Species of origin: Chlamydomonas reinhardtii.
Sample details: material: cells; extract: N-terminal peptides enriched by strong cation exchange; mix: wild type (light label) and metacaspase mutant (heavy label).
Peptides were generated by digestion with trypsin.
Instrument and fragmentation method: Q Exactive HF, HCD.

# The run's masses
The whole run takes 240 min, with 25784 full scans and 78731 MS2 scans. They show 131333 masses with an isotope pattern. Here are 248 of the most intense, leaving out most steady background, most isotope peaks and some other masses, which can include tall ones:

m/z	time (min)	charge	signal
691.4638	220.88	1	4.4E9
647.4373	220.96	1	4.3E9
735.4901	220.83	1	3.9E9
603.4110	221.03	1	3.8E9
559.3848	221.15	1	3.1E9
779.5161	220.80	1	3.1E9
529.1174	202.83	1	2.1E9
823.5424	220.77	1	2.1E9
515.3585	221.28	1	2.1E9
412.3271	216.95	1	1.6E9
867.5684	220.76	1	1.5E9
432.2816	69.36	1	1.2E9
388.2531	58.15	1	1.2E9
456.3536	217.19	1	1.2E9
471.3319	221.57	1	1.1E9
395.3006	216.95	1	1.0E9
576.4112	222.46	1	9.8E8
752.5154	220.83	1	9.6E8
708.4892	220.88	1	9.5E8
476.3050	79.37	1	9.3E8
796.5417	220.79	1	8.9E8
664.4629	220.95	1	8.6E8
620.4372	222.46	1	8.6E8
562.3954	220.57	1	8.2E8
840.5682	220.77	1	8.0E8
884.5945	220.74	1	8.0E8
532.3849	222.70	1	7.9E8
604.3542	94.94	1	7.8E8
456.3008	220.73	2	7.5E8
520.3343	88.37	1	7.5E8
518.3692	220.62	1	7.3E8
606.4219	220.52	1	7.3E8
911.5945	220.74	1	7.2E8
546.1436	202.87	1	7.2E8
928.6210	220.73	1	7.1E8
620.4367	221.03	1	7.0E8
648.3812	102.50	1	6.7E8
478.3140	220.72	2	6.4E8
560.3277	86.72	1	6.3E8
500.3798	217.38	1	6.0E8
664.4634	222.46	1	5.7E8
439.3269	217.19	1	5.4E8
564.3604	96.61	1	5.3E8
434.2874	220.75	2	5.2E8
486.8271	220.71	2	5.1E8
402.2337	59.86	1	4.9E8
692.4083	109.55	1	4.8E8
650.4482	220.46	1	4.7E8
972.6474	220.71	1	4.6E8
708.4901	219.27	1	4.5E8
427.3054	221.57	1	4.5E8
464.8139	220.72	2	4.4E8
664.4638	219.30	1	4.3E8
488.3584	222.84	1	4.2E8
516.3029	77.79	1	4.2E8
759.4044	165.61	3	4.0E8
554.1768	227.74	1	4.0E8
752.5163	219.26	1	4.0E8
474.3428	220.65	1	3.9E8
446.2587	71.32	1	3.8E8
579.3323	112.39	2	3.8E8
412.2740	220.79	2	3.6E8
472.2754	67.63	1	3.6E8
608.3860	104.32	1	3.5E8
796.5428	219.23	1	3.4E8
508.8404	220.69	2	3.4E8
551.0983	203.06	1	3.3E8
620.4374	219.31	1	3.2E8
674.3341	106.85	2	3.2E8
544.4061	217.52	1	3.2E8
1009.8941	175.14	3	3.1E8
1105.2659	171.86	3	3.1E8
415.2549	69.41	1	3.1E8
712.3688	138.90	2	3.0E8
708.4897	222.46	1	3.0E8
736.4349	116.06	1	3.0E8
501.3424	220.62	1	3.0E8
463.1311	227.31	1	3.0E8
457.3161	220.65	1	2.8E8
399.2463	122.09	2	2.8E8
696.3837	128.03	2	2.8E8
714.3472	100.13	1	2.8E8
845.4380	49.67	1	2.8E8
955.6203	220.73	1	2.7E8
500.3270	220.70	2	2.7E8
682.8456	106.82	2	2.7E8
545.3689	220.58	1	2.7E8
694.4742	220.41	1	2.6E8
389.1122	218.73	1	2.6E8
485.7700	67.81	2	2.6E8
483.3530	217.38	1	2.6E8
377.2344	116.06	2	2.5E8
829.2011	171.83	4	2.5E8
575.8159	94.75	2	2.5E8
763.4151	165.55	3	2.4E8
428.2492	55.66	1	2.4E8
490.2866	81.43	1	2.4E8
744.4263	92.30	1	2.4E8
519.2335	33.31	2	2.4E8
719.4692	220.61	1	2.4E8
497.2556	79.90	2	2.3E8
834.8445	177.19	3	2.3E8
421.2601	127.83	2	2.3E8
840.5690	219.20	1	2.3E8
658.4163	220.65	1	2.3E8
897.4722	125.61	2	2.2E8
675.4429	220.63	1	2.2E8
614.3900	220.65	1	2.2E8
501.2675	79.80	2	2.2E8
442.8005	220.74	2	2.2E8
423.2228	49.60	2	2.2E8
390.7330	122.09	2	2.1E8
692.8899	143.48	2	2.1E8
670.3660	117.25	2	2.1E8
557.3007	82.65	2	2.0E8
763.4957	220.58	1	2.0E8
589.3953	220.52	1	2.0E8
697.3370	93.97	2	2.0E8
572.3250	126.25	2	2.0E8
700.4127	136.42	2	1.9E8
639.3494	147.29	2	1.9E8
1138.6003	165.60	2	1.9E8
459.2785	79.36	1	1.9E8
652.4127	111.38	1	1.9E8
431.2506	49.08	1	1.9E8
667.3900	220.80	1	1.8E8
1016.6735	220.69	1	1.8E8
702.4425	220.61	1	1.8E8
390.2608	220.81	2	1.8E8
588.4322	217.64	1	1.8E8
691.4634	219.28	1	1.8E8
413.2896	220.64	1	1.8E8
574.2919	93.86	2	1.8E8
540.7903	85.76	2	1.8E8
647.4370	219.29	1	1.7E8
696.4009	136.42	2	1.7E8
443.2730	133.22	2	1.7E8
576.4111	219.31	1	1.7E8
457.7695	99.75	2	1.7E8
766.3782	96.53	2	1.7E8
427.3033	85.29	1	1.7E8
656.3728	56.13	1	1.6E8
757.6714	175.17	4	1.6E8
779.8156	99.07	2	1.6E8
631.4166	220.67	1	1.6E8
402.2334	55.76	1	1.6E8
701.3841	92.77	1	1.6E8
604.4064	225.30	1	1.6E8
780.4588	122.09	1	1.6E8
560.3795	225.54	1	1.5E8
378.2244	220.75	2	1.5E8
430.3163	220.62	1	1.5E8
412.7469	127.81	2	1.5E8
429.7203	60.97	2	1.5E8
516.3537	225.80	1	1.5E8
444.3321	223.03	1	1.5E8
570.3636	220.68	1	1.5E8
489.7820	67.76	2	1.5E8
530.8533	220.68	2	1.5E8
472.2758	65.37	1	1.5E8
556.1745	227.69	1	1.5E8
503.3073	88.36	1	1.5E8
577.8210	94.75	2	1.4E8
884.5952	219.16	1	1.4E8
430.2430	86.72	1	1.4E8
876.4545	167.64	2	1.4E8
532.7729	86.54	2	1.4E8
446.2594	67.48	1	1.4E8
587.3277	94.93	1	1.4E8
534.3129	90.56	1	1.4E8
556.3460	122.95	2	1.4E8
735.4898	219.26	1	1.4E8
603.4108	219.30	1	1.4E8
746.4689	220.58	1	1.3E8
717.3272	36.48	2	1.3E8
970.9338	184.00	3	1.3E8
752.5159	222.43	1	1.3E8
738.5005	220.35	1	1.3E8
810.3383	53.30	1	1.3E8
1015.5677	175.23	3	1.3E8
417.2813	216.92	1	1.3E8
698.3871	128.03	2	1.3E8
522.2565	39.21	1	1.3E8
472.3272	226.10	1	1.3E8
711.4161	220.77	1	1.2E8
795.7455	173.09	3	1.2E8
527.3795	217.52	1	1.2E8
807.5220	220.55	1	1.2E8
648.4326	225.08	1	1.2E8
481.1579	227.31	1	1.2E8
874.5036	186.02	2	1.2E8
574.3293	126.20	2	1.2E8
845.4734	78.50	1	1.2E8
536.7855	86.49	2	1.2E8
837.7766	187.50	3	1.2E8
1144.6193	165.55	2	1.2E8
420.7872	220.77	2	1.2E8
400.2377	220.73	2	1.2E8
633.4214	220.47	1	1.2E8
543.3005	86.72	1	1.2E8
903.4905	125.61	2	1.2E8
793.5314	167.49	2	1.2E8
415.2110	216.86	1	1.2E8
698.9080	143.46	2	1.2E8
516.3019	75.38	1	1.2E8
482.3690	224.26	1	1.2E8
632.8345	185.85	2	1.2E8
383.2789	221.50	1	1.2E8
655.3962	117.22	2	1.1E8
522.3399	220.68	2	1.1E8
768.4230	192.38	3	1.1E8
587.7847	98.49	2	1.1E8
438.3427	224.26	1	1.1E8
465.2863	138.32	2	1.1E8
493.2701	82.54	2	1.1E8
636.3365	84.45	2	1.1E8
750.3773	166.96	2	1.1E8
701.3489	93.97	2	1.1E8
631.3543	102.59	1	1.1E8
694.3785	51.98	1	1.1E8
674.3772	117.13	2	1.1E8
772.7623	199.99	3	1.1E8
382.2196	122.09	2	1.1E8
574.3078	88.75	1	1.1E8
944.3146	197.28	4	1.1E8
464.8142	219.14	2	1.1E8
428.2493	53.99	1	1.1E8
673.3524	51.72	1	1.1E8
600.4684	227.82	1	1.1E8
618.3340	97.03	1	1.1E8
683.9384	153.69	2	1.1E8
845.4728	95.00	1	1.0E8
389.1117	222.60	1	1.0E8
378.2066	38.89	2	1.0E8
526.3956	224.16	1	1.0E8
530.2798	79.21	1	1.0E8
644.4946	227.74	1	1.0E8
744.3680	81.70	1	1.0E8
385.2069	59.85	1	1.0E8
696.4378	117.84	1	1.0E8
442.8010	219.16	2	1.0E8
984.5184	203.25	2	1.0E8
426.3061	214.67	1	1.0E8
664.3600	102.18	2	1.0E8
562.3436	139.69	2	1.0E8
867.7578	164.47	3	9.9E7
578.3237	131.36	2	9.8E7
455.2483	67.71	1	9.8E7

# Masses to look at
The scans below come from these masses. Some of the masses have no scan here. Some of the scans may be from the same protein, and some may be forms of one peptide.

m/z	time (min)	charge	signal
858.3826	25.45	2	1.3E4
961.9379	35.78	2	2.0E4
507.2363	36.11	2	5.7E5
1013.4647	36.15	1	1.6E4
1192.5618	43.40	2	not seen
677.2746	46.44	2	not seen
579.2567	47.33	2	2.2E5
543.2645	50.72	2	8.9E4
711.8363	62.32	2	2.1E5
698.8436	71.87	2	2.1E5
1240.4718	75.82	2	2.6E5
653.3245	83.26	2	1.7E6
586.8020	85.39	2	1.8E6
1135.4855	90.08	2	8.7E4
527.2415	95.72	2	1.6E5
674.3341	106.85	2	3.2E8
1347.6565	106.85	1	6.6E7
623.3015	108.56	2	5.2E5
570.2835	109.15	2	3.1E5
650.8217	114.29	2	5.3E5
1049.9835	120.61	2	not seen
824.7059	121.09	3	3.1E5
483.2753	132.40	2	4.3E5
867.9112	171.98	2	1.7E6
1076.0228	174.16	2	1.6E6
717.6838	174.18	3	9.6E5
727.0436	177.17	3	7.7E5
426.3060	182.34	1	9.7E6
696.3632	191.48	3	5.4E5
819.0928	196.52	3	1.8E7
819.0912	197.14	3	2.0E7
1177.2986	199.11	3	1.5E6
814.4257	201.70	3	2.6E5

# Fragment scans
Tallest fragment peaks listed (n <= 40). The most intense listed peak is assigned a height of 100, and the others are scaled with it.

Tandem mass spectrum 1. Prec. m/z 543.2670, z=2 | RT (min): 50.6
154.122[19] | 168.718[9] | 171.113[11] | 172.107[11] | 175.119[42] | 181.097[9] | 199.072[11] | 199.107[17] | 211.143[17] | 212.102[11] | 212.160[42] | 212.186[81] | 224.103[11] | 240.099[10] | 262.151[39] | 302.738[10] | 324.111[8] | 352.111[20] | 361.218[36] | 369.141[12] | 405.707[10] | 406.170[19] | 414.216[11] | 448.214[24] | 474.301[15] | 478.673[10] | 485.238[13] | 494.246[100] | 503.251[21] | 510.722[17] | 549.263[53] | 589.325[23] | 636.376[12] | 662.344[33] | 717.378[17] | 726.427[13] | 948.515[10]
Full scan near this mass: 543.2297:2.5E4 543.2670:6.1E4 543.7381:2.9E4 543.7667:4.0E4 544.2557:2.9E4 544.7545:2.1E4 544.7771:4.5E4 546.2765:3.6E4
Call: (pyro)-QEQQDIVSR
How sure: very high, 99%
From: Cytochrome P450 (CHLRE_07g325000v5, A0A2K3DJB3)
Annotation:
y1+	175.119
y2+	262.151
b3-NH3+	352.111
y3+	361.218
b3+	369.141
y7-H2O++	414.216
y4+	474.301
y5+	589.325
y6+	717.378

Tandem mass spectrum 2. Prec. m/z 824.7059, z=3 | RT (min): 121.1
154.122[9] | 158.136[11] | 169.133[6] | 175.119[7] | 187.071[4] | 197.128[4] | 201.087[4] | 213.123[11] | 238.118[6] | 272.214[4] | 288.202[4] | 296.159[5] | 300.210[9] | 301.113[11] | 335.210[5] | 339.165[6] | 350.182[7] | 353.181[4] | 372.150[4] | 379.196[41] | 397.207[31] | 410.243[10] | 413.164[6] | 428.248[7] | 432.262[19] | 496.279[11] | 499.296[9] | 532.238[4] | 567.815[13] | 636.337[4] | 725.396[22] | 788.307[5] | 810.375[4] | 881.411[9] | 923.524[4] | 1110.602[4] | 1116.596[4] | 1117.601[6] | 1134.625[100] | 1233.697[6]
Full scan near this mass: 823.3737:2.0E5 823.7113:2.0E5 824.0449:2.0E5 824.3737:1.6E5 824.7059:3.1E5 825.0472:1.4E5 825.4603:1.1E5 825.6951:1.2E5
Call: none found

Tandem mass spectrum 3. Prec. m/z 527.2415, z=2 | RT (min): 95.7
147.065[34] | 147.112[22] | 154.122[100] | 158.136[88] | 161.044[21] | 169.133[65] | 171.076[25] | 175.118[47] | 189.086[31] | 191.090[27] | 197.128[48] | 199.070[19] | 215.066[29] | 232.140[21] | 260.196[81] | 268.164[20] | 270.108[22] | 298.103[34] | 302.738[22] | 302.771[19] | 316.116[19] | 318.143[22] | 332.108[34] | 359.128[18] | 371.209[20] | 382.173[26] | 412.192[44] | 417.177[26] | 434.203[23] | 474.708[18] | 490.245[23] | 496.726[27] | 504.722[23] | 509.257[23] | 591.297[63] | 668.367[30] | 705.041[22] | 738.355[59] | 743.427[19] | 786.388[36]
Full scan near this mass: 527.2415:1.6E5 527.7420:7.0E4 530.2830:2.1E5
Call: (ac)-GDTFTDDLK
How sure: very high, 99%
From: Lupus La protein (CHLRE_17g724200v5, A0A2K3CQH8)
Annotation:
y1+	147.112
b2+	215.066
y2+	260.196
b3-H2O+	298.103
b3+	316.116
internal-TDD	332.108
y4+	490.245
y5+	591.297
y6+	738.355

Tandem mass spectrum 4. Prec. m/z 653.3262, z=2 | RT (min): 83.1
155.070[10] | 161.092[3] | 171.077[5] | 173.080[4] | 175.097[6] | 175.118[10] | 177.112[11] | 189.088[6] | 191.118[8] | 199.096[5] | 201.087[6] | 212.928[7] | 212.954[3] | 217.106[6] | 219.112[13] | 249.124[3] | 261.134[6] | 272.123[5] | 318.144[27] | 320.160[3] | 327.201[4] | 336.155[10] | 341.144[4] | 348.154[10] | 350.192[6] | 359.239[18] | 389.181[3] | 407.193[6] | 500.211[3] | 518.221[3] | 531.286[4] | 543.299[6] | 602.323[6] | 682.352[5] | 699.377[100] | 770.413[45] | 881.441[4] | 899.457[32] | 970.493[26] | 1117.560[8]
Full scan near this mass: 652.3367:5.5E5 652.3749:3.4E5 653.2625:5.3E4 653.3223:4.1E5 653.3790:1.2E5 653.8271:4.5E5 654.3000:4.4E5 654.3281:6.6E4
Call: STFAEAPAGDLAR
How sure: very high, 99%
From: Cytochrome c (CYC1, P15451)
Annotation:
a2+	161.092
b2-H2O+	171.077
y1+	175.118
b2+	189.088
internal-FA-CO	191.118
internal-AE	201.087
internal-FA	219.112
internal-TF	249.124
internal-AEA	272.123
b3-H2O+	318.144
internal-TFA	320.160
b3+	336.155
internal-PAGD	341.144
internal-FAE	348.154
y7++	350.192
y3+	359.239
b4-H2O+	389.181
b4+	407.193
b5-H2O+	518.221
y5+	531.286
y6+	602.323
y7-NH3+	682.352
y7+	699.377
y8+	770.413
y9-H2O+	881.441
y9+	899.457
y10+	970.493
y11+	1117.560

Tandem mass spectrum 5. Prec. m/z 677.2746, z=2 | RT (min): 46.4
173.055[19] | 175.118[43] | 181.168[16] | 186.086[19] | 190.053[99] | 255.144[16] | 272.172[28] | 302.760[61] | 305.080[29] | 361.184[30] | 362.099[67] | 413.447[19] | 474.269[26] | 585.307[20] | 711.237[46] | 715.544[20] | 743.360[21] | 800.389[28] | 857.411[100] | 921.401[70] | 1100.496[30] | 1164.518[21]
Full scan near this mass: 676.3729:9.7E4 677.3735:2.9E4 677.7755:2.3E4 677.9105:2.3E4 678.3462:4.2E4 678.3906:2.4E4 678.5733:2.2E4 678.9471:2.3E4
Call: (ac)-M(ox)DGAGGGM(ox)ELGER
How sure: very high, 99%
From: C3H1-type domain-containing protein (CHLRE_03g144947v5, A0A2K3DV62)
Annotation:
internal-DG	173.055
y1+	175.118
internal-GAG	186.086
b1+	190.053
b2+	305.080
y3+	361.184
b3+	362.099
y4+	474.269
y5-H2O+	585.307
y8-CH4SO+	800.389
y9-CH4SO+	857.411
y9+	921.401
y12-CH4SO+	1100.496
y12+	1164.518

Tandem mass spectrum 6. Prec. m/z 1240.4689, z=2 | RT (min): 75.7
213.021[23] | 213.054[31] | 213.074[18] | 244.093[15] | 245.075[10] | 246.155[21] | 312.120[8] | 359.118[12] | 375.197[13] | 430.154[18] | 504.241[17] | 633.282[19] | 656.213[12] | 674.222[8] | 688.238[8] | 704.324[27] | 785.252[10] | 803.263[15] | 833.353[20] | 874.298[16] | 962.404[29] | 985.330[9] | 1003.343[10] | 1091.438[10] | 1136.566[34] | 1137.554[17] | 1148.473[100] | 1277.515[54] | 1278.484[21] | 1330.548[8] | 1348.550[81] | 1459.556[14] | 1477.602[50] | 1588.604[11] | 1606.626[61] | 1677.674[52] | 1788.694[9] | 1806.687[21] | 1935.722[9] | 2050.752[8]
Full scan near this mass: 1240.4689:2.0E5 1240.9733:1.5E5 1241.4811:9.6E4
Call: DAGGEDEEAEEAEGEEEAEEEAR
How sure: very high, 99%
From: DnaJ-like protein (CHLRE_05g240650v5, A0A2K3DT64)
Annotation:
b3+	244.093
internal-ED	245.075
y2+	246.155
internal-GGED	359.118
y3+	375.197
b5+	430.154
y4+	504.241
y5+	633.282
b7-H2O+	656.213
b7+	674.222
y6+	704.324
b8-H2O+	785.252
b8+	803.263
y7+	833.353
b9+	874.298
y8+	962.404
b10-H2O+	985.330
b10+	1003.343
y9+	1091.438
y10+	1148.473
y11+	1277.515
y12-H2O+	1330.548
y12+	1348.550
y13-H2O+	1459.556
y13+	1477.602
y14-H2O+	1588.604
y14+	1606.626
y15+	1677.674
y16-H2O+	1788.694
y16+	1806.687
y17+	1935.722
y18+	2050.752

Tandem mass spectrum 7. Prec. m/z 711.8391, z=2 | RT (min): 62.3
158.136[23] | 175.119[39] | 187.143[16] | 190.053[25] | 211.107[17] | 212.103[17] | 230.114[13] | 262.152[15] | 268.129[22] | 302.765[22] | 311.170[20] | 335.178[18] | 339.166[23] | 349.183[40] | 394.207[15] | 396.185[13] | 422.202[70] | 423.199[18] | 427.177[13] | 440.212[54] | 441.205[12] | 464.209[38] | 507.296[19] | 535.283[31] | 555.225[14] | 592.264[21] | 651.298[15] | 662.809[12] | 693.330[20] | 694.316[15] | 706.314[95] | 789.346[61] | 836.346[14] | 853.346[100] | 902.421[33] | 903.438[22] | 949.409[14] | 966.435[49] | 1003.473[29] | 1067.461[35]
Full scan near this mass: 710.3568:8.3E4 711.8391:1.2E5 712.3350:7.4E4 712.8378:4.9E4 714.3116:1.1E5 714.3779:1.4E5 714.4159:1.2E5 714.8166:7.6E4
Call: QVGATLM(ox)NQDSSR
How sure: very high, 99%
From: Kinesin-like protein FLA10 (FLA10, P46869)
Annotation:
y1+	175.119
b2-NH3+	211.107
internal-GAT-H2O	212.103
internal-GAT	230.114
y2+	262.152
b3-NH3+	268.129
b4-NH3+	339.166
y3+	349.183
y7++	427.177
b5-NH3+	440.212
y4+	464.209
y5+	592.264
y6+	706.314
y7-CH4SO+	789.346
y7+	853.346
y8-NH3+	949.409
y8+	966.435
y9-CH4SO+	1003.473

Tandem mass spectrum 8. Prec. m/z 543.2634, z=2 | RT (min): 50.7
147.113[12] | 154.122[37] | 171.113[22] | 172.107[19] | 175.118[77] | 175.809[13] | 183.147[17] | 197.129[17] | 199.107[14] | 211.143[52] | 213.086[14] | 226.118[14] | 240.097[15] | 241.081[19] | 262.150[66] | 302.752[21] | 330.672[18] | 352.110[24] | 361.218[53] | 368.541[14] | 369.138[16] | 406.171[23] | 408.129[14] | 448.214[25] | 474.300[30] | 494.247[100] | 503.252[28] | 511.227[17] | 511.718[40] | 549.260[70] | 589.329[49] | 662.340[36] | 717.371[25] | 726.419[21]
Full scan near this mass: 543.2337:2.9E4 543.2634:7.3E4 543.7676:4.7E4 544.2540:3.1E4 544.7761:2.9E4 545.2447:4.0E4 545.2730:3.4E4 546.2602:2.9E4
Same precursor as scan 1 and at about the same time. Shared peaks include that scan's b3+, y1+, y2+, y3+, y4+ and y5+.
Call: (pyro)-QEQQDIVSR
How sure: very high, 99%
From: Cytochrome P450 (CHLRE_07g325000v5, A0A2K3DJB3)
Annotation:
y1+	175.118
a2+	213.086
b2+	241.081
y2+	262.150
b3-NH3+	352.110
y3+	361.218
b3+	369.138
y4+	474.300
y5+	589.329

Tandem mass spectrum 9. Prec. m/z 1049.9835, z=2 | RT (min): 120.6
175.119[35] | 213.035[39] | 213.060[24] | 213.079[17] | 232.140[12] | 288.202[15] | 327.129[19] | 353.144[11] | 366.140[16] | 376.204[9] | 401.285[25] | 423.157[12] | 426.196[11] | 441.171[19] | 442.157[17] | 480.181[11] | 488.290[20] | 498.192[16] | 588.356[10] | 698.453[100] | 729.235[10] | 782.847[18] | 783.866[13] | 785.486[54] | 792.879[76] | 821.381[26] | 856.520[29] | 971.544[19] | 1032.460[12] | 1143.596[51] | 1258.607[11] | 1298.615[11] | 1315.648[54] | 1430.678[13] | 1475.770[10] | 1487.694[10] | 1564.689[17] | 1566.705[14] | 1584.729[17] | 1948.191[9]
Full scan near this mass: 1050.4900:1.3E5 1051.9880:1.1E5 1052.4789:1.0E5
Call: QGASGGGPGDGDGDDASPSLLLR
How sure: very high, 99%
From: Uncharacterized protein (CHLRE_09g391912v5, A0A2K3DE83)
Annotation:
y1+	175.119
y2+	288.202
b4-NH3+	327.129
y3+	401.285
b6-NH3+	441.171
internal-PGDGD	442.157
b7-NH3+	498.192
y6+	698.453
y16-H2O++	783.866
y7+	785.486
y16++	792.879
y17++	821.381
y8+	856.520
y9+	971.544
y11+	1143.596
y12+	1258.607
y13-NH3+	1298.615
y13+	1315.648
y14+	1430.678
y15+	1487.694
y16+	1584.729

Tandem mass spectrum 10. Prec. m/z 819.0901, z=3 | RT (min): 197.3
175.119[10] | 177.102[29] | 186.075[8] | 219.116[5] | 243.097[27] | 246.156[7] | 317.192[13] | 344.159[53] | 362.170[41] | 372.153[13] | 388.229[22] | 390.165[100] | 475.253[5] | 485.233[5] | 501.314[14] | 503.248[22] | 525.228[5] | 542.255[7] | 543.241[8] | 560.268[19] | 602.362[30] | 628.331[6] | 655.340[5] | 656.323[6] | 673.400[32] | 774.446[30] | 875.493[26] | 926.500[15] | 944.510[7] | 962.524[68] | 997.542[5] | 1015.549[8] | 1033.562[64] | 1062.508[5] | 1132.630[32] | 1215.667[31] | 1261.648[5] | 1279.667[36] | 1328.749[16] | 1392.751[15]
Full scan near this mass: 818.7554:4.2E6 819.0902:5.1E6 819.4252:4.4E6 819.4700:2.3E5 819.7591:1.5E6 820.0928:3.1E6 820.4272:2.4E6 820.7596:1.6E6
Call: ADGFIGSSTNLIM(ox)VASTTATLAAAR
How sure: very high, 99%
From: Photosystem I reaction center subunit psaK, chloroplastic (PSAK, P14225)
Annotation:
y1+	175.119
y2+	246.156
y3+	317.192
y4+	388.229
y5+	501.314
y6+	602.362
y7+	673.400
y8+	774.446
y9+	875.493
y10-H2O+	944.510
y10+	962.524
y11-H2O+	1015.549
y11+	1033.562
y12+	1132.630
y13-CH4SO+	1215.667
y13-H2O+	1261.648
y13+	1279.667
y14-CH4SO+	1328.749
y14+	1392.751

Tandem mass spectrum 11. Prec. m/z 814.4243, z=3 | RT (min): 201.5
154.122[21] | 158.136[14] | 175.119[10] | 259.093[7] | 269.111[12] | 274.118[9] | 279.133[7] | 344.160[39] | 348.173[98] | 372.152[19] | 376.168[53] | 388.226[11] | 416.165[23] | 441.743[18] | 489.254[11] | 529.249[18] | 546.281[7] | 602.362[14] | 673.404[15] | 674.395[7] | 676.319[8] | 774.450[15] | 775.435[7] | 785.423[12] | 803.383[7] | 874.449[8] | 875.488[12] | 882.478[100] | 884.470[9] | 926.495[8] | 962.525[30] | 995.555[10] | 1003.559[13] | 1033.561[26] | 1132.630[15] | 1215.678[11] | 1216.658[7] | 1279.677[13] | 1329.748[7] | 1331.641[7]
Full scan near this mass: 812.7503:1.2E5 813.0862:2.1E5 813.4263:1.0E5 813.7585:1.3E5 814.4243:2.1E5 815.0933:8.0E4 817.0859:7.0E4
Call: ADGFIGSSTNLIMVASTTATLAAAR at M+2
How sure: moderate, 80%
Other contenders: ADGFIGSSTN(deam)LIMVASTTATLAAAR at M+1 - very low, 10%
A deamidated peptide is hard to tell from a heavier isotope of the unmodified one.
From: Photosystem I reaction center subunit psaK, chloroplastic (PSAK, P14225)
Annotation, assuming the first:
y1+	175.119
y4+	388.226
y6+	602.362
y7+	673.404
y8+	774.450
y9+	875.488
y10+	962.525
y11+	1033.561
y12+	1132.630

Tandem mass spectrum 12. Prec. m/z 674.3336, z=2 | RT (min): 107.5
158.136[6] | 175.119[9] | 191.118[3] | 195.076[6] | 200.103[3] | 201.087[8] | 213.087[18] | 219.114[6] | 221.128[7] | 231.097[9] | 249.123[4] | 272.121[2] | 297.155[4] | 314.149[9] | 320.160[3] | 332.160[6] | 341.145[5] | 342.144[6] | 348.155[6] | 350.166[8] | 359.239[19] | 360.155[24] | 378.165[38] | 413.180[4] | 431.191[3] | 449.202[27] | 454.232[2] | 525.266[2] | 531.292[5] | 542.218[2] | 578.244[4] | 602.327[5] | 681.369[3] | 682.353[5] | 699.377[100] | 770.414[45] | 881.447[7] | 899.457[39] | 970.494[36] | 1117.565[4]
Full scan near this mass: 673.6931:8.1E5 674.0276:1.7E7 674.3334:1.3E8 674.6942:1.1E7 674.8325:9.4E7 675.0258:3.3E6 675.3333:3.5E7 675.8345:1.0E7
Against scan 4, the neutral mass is about 42.01 Da heavier. The peaks in common include that scan's y3+, y5+, y6+, y7+, y8+, y9+, y10+ and y11+. Moved by the same mass: that scan's b2+ to 231.097, b3+ to 378.165, b4+ to 449.202.
Call: (ac)-STFAEAPAGDLAR
How sure: very high, 99%
From: Cytochrome c (CYC1, P15451)
Annotation:
y1+	175.119
internal-FA-CO	191.118
internal-AE	201.087
b2-H2O+	213.087
internal-FA	219.114
internal-TF-CO	221.128
b2+	231.097
internal-TF	249.123
internal-APAG	297.155
internal-TFA	320.160
internal-PAGD	341.145
internal-FAE	348.155
y3+	359.239
b3-H2O+	360.155
b3+	378.165
b4-H2O+	431.191
b4+	449.202
internal-PAGDL	454.232
internal-PAGDLA	525.266
y5+	531.292
b5+	578.244
y6+	602.327
y7-H2O+	681.369
y7-NH3+	682.353
y7+	699.377
y8+	770.414
y9-H2O+	881.447
y9+	899.457
y10+	970.494
y11+	1117.565

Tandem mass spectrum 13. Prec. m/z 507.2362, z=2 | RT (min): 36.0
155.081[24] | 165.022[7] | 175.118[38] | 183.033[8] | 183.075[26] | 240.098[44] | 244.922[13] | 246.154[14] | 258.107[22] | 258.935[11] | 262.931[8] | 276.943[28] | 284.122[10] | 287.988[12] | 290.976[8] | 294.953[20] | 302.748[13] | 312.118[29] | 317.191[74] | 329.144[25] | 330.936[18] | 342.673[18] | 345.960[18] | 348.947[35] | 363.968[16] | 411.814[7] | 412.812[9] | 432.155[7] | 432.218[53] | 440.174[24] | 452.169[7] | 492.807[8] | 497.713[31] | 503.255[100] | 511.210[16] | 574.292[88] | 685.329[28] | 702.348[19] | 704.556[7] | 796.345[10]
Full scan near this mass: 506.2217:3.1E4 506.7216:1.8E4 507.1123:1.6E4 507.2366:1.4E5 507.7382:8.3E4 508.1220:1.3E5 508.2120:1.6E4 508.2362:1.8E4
Call: (pyro)-QAEQAADAAR
How sure: very high, 99%
From: Uncharacterized protein (CHLRE_05g242858v5, A0A2K3DSE3)
Annotation:
a2+	155.081
y1+	175.118
b2+	183.075
internal-EQ-H2O	240.098
y2+	246.154
internal-EQ	258.107
a3+	284.122
b3+	312.118
y3+	317.191
internal-AEQ	329.144
y7-H2O++	342.673
y4+	432.218
b4+	440.174
y5+	503.255
b5+	511.210
y6+	574.292
y7-NH3+	685.329
y7+	702.348

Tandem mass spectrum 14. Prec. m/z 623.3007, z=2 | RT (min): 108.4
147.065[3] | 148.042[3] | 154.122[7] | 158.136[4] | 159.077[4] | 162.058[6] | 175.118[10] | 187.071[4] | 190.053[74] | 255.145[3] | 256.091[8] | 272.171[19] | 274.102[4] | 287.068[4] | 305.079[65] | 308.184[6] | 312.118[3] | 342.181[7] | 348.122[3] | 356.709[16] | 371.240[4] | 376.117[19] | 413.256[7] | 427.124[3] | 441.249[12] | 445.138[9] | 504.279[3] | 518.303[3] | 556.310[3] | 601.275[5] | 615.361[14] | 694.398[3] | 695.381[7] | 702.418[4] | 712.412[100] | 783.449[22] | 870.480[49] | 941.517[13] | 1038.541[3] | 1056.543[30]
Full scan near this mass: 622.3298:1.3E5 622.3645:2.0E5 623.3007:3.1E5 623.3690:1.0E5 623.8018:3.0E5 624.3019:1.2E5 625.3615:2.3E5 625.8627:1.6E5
Call: (ac)-M(ox)DASAPPFVPR
How sure: very high, 99%
From: RING-type E3 ubiquitin transferase (CHLRE_17g696300v5, A0A2K3CNN0)
Annotation:
internal-AS	159.077
a1+	162.058
y1+	175.118
internal-DA	187.071
b1+	190.053
y2-NH3+	255.145
internal-DAS-H2O	256.091
y2+	272.171
internal-DAS	274.102
b2-H2O+	287.068
b2+	305.079
y5++	308.184
b3-CH4SO+	312.118
internal-PPF	342.181
a3+	348.122
y6++	356.709
y3+	371.240
b3+	376.117
internal-PPFV	441.249
b4-H2O+	445.138
y4+	518.303
y5+	615.361
y6-NH3+	695.381
y6+	712.412
y7+	783.449
y8+	870.480
y9+	941.517
y10-H2O+	1038.541
y10+	1056.543

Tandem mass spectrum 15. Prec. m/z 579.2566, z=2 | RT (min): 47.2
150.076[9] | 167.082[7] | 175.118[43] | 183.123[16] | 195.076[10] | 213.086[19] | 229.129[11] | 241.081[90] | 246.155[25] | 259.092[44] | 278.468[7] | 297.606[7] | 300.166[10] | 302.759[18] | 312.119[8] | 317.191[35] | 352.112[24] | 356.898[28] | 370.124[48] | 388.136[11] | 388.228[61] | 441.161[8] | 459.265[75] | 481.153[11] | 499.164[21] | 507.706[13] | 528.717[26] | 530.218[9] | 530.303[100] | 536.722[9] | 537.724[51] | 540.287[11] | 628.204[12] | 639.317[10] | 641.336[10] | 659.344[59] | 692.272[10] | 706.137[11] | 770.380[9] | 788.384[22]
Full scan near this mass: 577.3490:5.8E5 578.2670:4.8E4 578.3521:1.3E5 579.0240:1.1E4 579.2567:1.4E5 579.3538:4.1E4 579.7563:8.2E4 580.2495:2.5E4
Call: (pyro)-QEEEEAAAAAR
How sure: very high, 99%
From: Cation/H+ exchanger transmembrane domain-containing protein (CHLRE_05g234645v5, A0A2K3DSM2)
Annotation:
y1+	175.118
a2+	213.086
y2-NH3+	229.129
b2+	241.081
y2+	246.155
internal-EE	259.092
y3-NH3+	300.166
y3+	317.191
b3-H2O+	352.112
b3+	370.124
internal-EEE	388.136
y4+	388.228
y5+	459.265
b4-H2O+	481.153
b4+	499.164
y6+	530.303
b5+	628.204
y7-H2O+	641.336
y7+	659.344
y8-H2O+	770.380
y8+	788.384

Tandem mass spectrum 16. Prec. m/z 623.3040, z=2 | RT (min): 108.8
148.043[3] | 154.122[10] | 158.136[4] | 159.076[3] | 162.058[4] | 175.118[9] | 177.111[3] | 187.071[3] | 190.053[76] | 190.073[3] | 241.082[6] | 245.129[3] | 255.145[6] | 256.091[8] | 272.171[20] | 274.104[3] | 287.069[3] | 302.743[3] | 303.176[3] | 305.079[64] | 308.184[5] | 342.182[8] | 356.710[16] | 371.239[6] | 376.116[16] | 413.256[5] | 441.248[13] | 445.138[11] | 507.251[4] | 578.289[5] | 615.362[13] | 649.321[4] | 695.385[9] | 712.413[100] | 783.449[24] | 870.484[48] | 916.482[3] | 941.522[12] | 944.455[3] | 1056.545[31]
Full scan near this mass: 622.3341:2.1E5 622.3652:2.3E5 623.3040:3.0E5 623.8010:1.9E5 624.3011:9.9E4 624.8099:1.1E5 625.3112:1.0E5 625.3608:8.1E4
Same precursor as scan 14 and at about the same time. The peaks in common include scan 14's y5+, y5++, y6+, y6++, y7+, y8+, y9+ and y10+.
Call: (ac)-M(ox)DASAPPFVPR
How sure: very high, 99%
From: RING-type E3 ubiquitin transferase (CHLRE_17g696300v5, A0A2K3CNN0)
Annotation:
internal-AS	159.076
a1+	162.058
y1+	175.118
internal-DA	187.071
b1+	190.053
b2-CH4SO+	241.082
internal-PF	245.129
y2-NH3+	255.145
internal-DAS-H2O	256.091
y2+	272.171
internal-DAS	274.104
b2-H2O+	287.069
b2+	305.079
y5++	308.184
internal-PPF	342.182
y6++	356.710
y3+	371.239
b3+	376.116
internal-PPFV	441.248
b4-H2O+	445.138
y5+	615.362
y6-NH3+	695.385
y6+	712.413
y7+	783.449
y8+	870.484
y9+	941.522
y10+	1056.545

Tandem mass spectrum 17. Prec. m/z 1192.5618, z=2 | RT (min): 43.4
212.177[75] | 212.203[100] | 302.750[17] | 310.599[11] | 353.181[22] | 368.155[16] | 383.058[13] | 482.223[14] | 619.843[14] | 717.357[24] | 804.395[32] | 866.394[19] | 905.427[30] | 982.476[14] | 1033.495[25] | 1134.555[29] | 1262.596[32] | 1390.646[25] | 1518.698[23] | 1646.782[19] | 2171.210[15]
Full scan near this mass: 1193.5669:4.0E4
Call: (pyro)-QLQEQQQQQQTQTSGQQQTR
How sure: very high, 99%
From: SET domain-containing protein (CHLRE_10g443100v5, A0A2K3DAL9)
Annotation:
b3+	353.181
b4+	482.223
y6+	717.357
y7+	804.395
b7+	866.394
y8+	905.427
y9+	1033.495
y10+	1134.555
y11+	1262.596
y12+	1390.646
y13+	1518.698
y14+	1646.782

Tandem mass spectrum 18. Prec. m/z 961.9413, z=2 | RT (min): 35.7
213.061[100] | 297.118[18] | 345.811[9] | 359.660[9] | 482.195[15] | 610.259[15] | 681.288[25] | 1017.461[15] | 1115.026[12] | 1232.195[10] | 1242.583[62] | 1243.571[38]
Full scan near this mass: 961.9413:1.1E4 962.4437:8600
Call: (pyro)-QGQGQQAPGAGAGAAGSGEQGR
How sure: low, 60%
From: Uncharacterized protein (CHLRE_03g145707v5, A0A2K3DVC7), if the peptide is right
Annotation:
b3+	297.118
b5+	482.195
b6+	610.259
b7+	681.288
y12+	1017.461
y15+	1242.583

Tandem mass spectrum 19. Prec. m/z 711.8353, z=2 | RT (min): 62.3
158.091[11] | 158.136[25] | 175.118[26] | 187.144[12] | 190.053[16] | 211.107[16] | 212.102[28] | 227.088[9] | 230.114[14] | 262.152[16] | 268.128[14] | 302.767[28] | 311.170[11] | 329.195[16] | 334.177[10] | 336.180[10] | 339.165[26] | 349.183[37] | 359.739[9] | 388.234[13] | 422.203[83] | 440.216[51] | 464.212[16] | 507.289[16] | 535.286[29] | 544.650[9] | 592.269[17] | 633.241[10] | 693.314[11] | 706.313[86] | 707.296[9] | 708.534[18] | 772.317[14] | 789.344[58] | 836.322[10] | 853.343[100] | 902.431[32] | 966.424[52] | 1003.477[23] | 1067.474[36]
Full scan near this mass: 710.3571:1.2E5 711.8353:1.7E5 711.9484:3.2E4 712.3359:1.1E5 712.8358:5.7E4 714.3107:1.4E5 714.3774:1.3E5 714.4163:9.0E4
The same precursor as scan 7 and at about the same time. Recurring here: that scan's y1+, y2+, y3+, y4+, y5+, y6+, y7+ and y8+.
Call: QVGATLM(ox)NQDSSR
How sure: very high, 99%
From: Kinesin-like protein FLA10 (FLA10, P46869)
Annotation:
y1-NH3+	158.091
y1+	175.118
b2-NH3+	211.107
internal-GAT-H2O	212.102
internal-GAT	230.114
y2+	262.152
b3-NH3+	268.128
b4-NH3+	339.165
y3+	349.183
b5-NH3+	440.216
y4+	464.212
y5+	592.269
y6+	706.313
y7-CH4SO+	789.344
y7-NH3+	836.322
y7+	853.343
y8-CH4SO+	902.431
y8+	966.424
y9-CH4SO+	1003.477
y9+	1067.474

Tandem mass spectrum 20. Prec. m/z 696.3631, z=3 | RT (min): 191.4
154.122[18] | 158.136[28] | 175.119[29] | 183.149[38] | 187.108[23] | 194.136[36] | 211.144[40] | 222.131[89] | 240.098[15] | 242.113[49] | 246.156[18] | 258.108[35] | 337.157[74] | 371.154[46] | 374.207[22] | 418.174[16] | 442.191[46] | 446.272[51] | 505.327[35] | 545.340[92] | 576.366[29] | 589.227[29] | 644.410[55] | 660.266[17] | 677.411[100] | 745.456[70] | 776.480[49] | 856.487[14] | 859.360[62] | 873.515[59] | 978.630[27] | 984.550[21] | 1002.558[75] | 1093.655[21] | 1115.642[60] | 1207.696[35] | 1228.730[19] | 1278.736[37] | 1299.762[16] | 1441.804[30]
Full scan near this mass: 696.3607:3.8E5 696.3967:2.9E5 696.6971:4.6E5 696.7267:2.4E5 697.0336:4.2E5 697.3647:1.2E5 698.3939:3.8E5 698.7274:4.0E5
Call: (ac)-AQEAM(ox)AQAIIEQTVVSLAR
How sure: very high, 99%
From: Thioredoxin domain-containing protein (CHLRE_01g037800v5, A8HMA7)
Annotation:
y1+	175.119
internal-VS	187.108
internal-QE-H2O	240.098
b2+	242.113
y2+	246.156
internal-QE	258.108
b3+	371.154
internal-AM(ox)AQ	418.174
b4+	442.191
y4+	446.272
y5+	545.340
b5+	589.227
y6+	644.410
b6+	660.266
y7+	745.456
y8-NH3+	856.487
b8+	859.360
y8+	873.515
y9-H2O+	984.550
y9+	1002.558
y10+	1115.642
y11+	1228.730
y12+	1299.762

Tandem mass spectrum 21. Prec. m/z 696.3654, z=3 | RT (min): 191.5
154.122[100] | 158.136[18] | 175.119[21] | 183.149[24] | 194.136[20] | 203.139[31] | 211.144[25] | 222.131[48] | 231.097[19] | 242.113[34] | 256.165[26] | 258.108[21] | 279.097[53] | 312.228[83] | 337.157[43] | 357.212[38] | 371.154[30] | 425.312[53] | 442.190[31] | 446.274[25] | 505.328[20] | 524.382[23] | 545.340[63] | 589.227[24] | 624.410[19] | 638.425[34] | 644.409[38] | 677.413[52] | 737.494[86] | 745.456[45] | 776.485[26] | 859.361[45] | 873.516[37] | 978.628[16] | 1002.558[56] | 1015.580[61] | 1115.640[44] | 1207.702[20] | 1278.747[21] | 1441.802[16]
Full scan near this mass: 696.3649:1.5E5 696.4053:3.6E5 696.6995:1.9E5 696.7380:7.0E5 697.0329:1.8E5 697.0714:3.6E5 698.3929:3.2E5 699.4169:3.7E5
Same precursor as scan 20 and at about the same time. Shared peaks include scan 20's y1+, y4+, y5+, y6+, y7+, y8+, y9+ and y10+.
Call: (ac)-AQEAM(ox)AQAIIEQTVVSLAR
How sure: very high, 99%
From: Thioredoxin domain-containing protein (CHLRE_01g037800v5, A8HMA7)
Annotation:
y1+	175.119
b2+	242.113
b3+	371.154
b4+	442.190
y4+	446.274
y5+	545.340
b5+	589.227
y6+	644.409
y7+	745.456
b8+	859.361
y8+	873.516
y9+	1002.558
y10+	1115.640

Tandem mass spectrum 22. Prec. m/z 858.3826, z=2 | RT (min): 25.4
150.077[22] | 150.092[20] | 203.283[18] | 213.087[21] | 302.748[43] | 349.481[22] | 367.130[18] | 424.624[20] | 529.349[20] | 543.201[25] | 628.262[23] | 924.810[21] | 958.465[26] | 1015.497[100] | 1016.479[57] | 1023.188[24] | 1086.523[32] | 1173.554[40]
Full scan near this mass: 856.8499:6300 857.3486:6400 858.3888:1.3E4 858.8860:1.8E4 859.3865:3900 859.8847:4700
Call: DPDGGTSAGGGGGGTAQTPR
How sure: high, 90%
From: VASt domain-containing protein (CHLRE_16g664050v5, A0A2K3CTR2)
Annotation:
b2+	213.087
b6+	543.201
y11+	958.465
y13+	1086.523
y14+	1173.554

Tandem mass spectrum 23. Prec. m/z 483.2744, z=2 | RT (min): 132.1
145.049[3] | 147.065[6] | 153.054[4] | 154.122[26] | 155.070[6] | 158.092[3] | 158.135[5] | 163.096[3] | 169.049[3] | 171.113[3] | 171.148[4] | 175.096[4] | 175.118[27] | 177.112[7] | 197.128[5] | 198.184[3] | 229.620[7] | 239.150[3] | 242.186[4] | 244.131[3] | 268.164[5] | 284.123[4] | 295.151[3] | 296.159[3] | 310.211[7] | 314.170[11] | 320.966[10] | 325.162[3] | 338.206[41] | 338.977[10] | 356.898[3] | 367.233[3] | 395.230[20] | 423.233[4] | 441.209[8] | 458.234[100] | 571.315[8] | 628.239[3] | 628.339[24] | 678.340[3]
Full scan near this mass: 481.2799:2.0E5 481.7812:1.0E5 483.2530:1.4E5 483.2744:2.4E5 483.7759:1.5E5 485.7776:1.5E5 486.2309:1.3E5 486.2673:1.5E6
Call: (pyro)-QLLGLPADR
How sure: very high, 98%
From: Acetyl-CoA C-acetyltransferase (CHLRE_02g146050v5, A0A2K3E3R4)
Annotation:
y1-NH3+	158.092
internal-LG	171.113
y1+	175.118
a2+	197.128
y4++	229.620
internal-GLP	268.164
internal-PAD	284.123
a3+	310.211
b3+	338.206
a4+	367.233
b4+	395.230
y4-NH3+	441.209
y4+	458.234
y5+	571.315
y6+	628.339

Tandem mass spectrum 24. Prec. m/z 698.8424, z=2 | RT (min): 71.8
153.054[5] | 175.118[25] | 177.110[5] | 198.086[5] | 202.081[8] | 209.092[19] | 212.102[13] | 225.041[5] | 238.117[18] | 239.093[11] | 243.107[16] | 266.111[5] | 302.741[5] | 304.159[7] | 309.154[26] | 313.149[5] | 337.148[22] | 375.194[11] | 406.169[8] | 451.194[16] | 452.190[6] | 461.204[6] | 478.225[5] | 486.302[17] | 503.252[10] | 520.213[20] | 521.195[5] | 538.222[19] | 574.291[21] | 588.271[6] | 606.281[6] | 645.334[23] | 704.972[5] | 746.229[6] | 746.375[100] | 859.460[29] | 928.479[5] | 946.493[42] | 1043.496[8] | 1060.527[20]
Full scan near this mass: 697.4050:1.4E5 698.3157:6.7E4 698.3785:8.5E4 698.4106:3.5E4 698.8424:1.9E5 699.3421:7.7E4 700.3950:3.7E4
Call: (pyro)-QPGANSITAAQAER
How sure: very high, 99%
From: histidine kinase (CHLRE_13g571200v5, A0A2K3CZT1)
Annotation:
y1+	175.118
internal-NS	202.081
b2+	209.092
a3+	238.117
internal-GAN	243.107
b3+	266.111
y2+	304.159
a4+	309.154
b4+	337.148
y3+	375.194
b5+	451.194
y4+	503.252
b6-H2O+	520.213
b6-NH3+	521.195
b6+	538.222
y5+	574.291
y6+	645.334
y7+	746.375
y8+	859.460
y9-H2O+	928.479
y9+	946.493
y10-NH3+	1043.496
y10+	1060.527

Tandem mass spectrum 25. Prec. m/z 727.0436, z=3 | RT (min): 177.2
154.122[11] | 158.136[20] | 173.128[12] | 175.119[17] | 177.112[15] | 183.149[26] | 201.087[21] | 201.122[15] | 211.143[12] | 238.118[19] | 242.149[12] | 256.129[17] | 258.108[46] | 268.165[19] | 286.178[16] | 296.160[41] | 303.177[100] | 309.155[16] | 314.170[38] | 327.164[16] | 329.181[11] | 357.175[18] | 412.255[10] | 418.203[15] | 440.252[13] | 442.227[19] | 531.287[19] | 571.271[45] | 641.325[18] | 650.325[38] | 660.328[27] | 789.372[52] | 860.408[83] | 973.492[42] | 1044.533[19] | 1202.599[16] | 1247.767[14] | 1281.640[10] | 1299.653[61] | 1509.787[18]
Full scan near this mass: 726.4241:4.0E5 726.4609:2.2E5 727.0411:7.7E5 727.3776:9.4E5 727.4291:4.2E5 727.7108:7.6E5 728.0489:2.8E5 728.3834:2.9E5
Call: (ac)-ASLQEVPLPGTALAEELDQR
How sure: very high, 99%
From: U6 snRNA-associated Sm-like protein LSm1 (LSM1, A8IVB1)
Annotation:
internal-SL-CO	173.128
y1+	175.119
internal-PL-CO	183.149
b2+	201.087
internal-SL	201.122
internal-PL	211.143
internal-PGT-H2O	238.118
internal-LQ	242.149
internal-PGT	256.129
internal-QE	258.108
internal-LPG	268.165
a3+	286.178
b3-H2O+	296.160
y2+	303.177
b3+	314.170
internal-PGTA	327.164
internal-SLQ	329.181
internal-QEV	357.175
y3+	418.203
internal-PGTAL	440.252
b4+	442.227
y4+	531.287
b5+	571.271
y12-H2O++	641.325
y12++	650.325
y5+	660.328
y6+	789.372
y7+	860.408
y8+	973.492
y9+	1044.533
y11+	1202.599
y12-H2O+	1281.640
y12+	1299.653
y14+	1509.787

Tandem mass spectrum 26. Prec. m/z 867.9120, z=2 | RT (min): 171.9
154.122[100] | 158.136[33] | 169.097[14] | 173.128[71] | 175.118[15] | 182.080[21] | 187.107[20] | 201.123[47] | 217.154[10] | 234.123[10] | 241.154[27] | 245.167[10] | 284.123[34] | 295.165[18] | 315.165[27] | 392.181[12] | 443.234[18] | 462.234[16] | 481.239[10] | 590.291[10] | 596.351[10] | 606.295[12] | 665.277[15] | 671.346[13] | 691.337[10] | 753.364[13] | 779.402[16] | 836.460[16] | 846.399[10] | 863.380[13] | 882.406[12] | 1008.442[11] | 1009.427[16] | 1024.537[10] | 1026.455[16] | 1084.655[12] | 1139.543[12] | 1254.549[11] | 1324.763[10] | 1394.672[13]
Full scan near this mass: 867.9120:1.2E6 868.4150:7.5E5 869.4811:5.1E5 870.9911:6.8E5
Call: SLNFQTGDYLDVSIY
How sure: very high, 99%
From: Histone deacetylase complex subunit SAP18 (CHLRE_09g404400v5, A0A2K3DCK4)
Annotation:
a2+	173.128
y1+	182.080
b2+	201.123
y2+	295.165
b3+	315.165
internal-DYL	392.181
b4+	462.234
b5+	590.291
b6+	691.337
b8+	863.380
b9-H2O+	1008.442
b9-NH3+	1009.427
b9+	1026.455
b10+	1139.543
b11+	1254.549

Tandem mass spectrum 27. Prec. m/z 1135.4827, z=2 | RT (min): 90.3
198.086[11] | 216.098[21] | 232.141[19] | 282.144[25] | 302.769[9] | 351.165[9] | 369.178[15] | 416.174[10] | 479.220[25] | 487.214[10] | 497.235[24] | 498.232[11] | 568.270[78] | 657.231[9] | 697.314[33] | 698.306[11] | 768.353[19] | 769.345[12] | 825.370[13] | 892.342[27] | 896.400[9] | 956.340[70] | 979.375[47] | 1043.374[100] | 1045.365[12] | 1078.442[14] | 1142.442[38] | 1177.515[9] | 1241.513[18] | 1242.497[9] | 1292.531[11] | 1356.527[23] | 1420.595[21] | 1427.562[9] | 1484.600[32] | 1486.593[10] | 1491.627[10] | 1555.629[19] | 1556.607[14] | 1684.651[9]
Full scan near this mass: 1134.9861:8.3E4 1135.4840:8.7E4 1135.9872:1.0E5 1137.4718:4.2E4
Call: none found

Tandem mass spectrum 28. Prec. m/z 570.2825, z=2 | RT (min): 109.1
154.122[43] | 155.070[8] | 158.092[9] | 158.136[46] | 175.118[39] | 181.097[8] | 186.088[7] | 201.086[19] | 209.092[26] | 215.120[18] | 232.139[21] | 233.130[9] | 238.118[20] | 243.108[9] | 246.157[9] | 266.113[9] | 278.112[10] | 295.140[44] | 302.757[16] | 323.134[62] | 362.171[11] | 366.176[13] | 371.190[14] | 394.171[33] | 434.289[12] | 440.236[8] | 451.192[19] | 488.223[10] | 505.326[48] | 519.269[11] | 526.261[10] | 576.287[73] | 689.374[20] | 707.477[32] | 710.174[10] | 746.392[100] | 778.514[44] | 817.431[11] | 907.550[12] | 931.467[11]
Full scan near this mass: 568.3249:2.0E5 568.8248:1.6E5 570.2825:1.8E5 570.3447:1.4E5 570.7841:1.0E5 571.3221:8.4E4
Call: (pyro)-QPGGAGLGSWAR
How sure: very high, 99%
From: SBP-type domain-containing protein (CHLRE_01g070932v5, A0A2K3E8I6)
Annotation:
y1-NH3+	158.092
y1+	175.118
a2+	181.097
internal-GGA	186.088
b2+	209.092
a3+	238.118
internal-GGAG	243.108
y2+	246.157
b3+	266.113
a4+	295.140
b4+	323.134
a5+	366.176
b5+	394.171
b6+	451.192
y4+	519.269
y5+	576.287
y6+	689.374
y7+	746.392
y8+	817.431
y10+	931.467

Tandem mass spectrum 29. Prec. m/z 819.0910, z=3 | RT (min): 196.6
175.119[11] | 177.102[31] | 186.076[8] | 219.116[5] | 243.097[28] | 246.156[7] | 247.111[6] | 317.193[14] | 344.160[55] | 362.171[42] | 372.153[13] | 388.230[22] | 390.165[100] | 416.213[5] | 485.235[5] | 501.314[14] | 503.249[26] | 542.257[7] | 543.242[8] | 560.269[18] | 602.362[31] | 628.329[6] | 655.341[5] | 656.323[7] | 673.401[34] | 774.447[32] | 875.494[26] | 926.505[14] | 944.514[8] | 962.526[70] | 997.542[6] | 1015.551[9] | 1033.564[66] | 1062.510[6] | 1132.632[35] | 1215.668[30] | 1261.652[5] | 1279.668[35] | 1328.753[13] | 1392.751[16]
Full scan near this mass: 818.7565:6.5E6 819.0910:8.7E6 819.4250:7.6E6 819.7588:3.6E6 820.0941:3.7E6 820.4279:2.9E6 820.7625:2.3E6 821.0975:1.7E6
Same precursor as scan 10. The peaks in common include scan 10's y7+, y8+, y9+, y10+, y11+, y12+, y13+ and y14+.
Call: ADGFIGSSTNLIM(ox)VASTTATLAAAR
How sure: very high, 99%
From: Photosystem I reaction center subunit psaK, chloroplastic (PSAK, P14225)
Annotation:
y1+	175.119
internal-M(ox)V-CO	219.116
y2+	246.156
internal-M(ox)V	247.111
y3+	317.193
y4+	388.230
internal-STNL	416.213
y5+	501.314
y6+	602.362
y7+	673.401
y8+	774.447
y9+	875.494
y10-H2O+	944.514
y10+	962.526
y11-H2O+	1015.551
y11+	1033.564
y12+	1132.632
y13-CH4SO+	1215.668
y13-H2O+	1261.652
y13+	1279.668
y14-CH4SO+	1328.753
y14+	1392.751

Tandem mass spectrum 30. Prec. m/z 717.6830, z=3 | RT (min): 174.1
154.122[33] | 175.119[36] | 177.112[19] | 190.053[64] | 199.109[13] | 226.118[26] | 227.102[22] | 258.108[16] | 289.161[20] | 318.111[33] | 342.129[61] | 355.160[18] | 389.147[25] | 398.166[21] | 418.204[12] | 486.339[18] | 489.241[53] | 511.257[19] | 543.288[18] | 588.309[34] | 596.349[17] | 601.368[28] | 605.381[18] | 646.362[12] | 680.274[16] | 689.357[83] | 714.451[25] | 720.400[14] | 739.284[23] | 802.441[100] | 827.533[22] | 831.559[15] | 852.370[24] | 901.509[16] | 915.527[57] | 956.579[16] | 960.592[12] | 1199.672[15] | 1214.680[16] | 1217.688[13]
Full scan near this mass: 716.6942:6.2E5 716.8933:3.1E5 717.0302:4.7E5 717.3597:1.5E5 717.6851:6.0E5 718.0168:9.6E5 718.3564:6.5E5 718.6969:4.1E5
Call: (pyro)-QWSPEDPEGNIILTVAENR
How sure: very high, 99%
From: Aminotransferase class I/classII large domain-containing protein (CHLRE_06g306400v5, A0A2K3DRG3)
Annotation:
y1+	175.119
y2+	289.161
internal-PED	342.129
internal-PEGN	398.166
y3+	418.204
y4+	489.241
y5+	588.309
y6+	689.357
y7+	802.441
y8+	915.527
y11+	1199.672

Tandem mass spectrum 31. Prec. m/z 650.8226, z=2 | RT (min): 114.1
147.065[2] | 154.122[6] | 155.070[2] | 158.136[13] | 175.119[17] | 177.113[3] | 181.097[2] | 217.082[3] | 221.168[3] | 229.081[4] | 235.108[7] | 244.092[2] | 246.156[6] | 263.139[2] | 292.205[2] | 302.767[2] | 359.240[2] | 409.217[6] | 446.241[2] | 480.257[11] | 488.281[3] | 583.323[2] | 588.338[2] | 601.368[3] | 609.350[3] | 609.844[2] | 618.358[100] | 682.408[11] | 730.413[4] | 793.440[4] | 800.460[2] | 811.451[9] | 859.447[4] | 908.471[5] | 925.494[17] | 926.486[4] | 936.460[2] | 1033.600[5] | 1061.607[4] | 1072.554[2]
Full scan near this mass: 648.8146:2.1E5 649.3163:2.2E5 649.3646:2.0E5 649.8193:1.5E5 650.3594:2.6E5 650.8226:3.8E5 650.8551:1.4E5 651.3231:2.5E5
Call: QPSEEELEALR
How sure: high, 90%
From: NAD(P)H dehydrogenase (quinone) (CHLRE_10g455950v5, A0A2K3DBJ3)
Annotation:
y1+	175.119
y3+	359.240
y4+	488.281
y5+	601.368
y6+	730.413
y7+	859.447

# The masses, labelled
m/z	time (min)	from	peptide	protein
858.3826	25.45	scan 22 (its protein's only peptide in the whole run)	DPDGGTSAGGGGGGTAQTPR	VASt domain-containing protein (A0A2K3CTR2) (rests on one peptide)
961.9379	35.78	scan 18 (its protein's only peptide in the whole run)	(pyro)-QGQGQQAPGAGAGAAGSGEQGR (uncertain)	Uncharacterized protein (A0A2K3DVC7), if the peptide is right (rests on one peptide)
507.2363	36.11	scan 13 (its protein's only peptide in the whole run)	(pyro)-QAEQAADAAR	Uncharacterized protein (A0A2K3DSE3) (rests on one peptide)
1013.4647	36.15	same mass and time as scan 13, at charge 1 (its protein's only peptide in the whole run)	(pyro)-QAEQAADAAR	Uncharacterized protein (A0A2K3DSE3) (rests on one peptide)
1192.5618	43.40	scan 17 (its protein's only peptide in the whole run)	(pyro)-QLQEQQQQQQTQTSGQQQTR	SET domain-containing protein (A0A2K3DAL9) (rests on one peptide)
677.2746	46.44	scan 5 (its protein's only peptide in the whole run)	(ac)-M(ox)DGAGGGM(ox)ELGER	C3H1-type domain-containing protein (A0A2K3DV62) (rests on one peptide)
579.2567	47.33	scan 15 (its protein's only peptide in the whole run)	(pyro)-QEEEEAAAAAR	Cation/H+ exchanger transmembrane domain-containing protein (A0A2K3DSM2) (rests on one peptide)
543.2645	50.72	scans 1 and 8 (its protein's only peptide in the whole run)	(pyro)-QEQQDIVSR	Cytochrome P450 (A0A2K3DJB3) (rests on one peptide)
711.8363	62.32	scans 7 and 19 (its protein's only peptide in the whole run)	QVGATLM(ox)NQDSSR	FLA10 (rests on one peptide)
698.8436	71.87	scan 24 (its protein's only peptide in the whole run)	(pyro)-QPGANSITAAQAER	histidine kinase (A0A2K3CZT1) (rests on one peptide)
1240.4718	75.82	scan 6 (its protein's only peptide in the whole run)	DAGGEDEEAEEAEGEEEAEEEAR	DnaJ-like protein (A0A2K3DT64) (rests on one peptide)
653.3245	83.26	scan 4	STFAEAPAGDLAR	CYC1
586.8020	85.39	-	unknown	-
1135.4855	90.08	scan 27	unknown	-
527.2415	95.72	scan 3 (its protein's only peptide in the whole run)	(ac)-GDTFTDDLK	Lupus La protein (A0A2K3CQH8) (rests on one peptide)
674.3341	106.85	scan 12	(ac)-STFAEAPAGDLAR	CYC1
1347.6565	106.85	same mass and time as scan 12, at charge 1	(ac)-STFAEAPAGDLAR	CYC1
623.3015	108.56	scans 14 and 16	(ac)-M(ox)DASAPPFVPR	RING-type E3 ubiquitin transferase (A0A2K3CNN0)
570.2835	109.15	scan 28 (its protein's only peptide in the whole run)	(pyro)-QPGGAGLGSWAR	SBP-type domain-containing protein (A0A2K3E8I6) (rests on one peptide)
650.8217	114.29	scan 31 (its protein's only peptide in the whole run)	QPSEEELEALR	NAD(P)H dehydrogenase (quinone) (A0A2K3DBJ3) (rests on one peptide)
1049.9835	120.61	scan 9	QGASGGGPGDGDGDDASPSLLLR	Uncharacterized protein (A0A2K3DE83)
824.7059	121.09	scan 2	unknown	-
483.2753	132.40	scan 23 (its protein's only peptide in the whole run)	(pyro)-QLLGLPADR	Acetyl-CoA C-acetyltransferase (A0A2K3E3R4) (rests on one peptide)
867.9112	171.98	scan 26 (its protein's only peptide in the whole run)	SLNFQTGDYLDVSIY	Histone deacetylase complex subunit SAP18 (A0A2K3DCK4) (rests on one peptide)
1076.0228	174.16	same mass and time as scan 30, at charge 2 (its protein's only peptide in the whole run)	(pyro)-QWSPEDPEGNIILTVAENR	Aminotransferase class I/classII large domain-containing protein (A0A2K3DRG3) (rests on one peptide)
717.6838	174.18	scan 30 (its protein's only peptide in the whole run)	(pyro)-QWSPEDPEGNIILTVAENR	Aminotransferase class I/classII large domain-containing protein (A0A2K3DRG3) (rests on one peptide)
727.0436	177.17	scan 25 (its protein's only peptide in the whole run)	(ac)-ASLQEVPLPGTALAEELDQR	LSM1 (rests on one peptide)
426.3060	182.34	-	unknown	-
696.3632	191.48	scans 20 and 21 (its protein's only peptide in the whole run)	(ac)-AQEAM(ox)AQAIIEQTVVSLAR	Thioredoxin domain-containing protein (A8HMA7) (rests on one peptide)
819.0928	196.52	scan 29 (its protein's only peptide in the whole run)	ADGFIGSSTNLIM(ox)VASTTATLAAAR	PSAK (rests on one peptide)
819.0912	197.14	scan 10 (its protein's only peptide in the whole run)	ADGFIGSSTNLIM(ox)VASTTATLAAAR	PSAK (rests on one peptide)
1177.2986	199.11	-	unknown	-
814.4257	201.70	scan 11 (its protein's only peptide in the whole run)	ADGFIGSSTNLIMVASTTATLAAAR at M+2 (uncertain)	PSAK (rests on one peptide)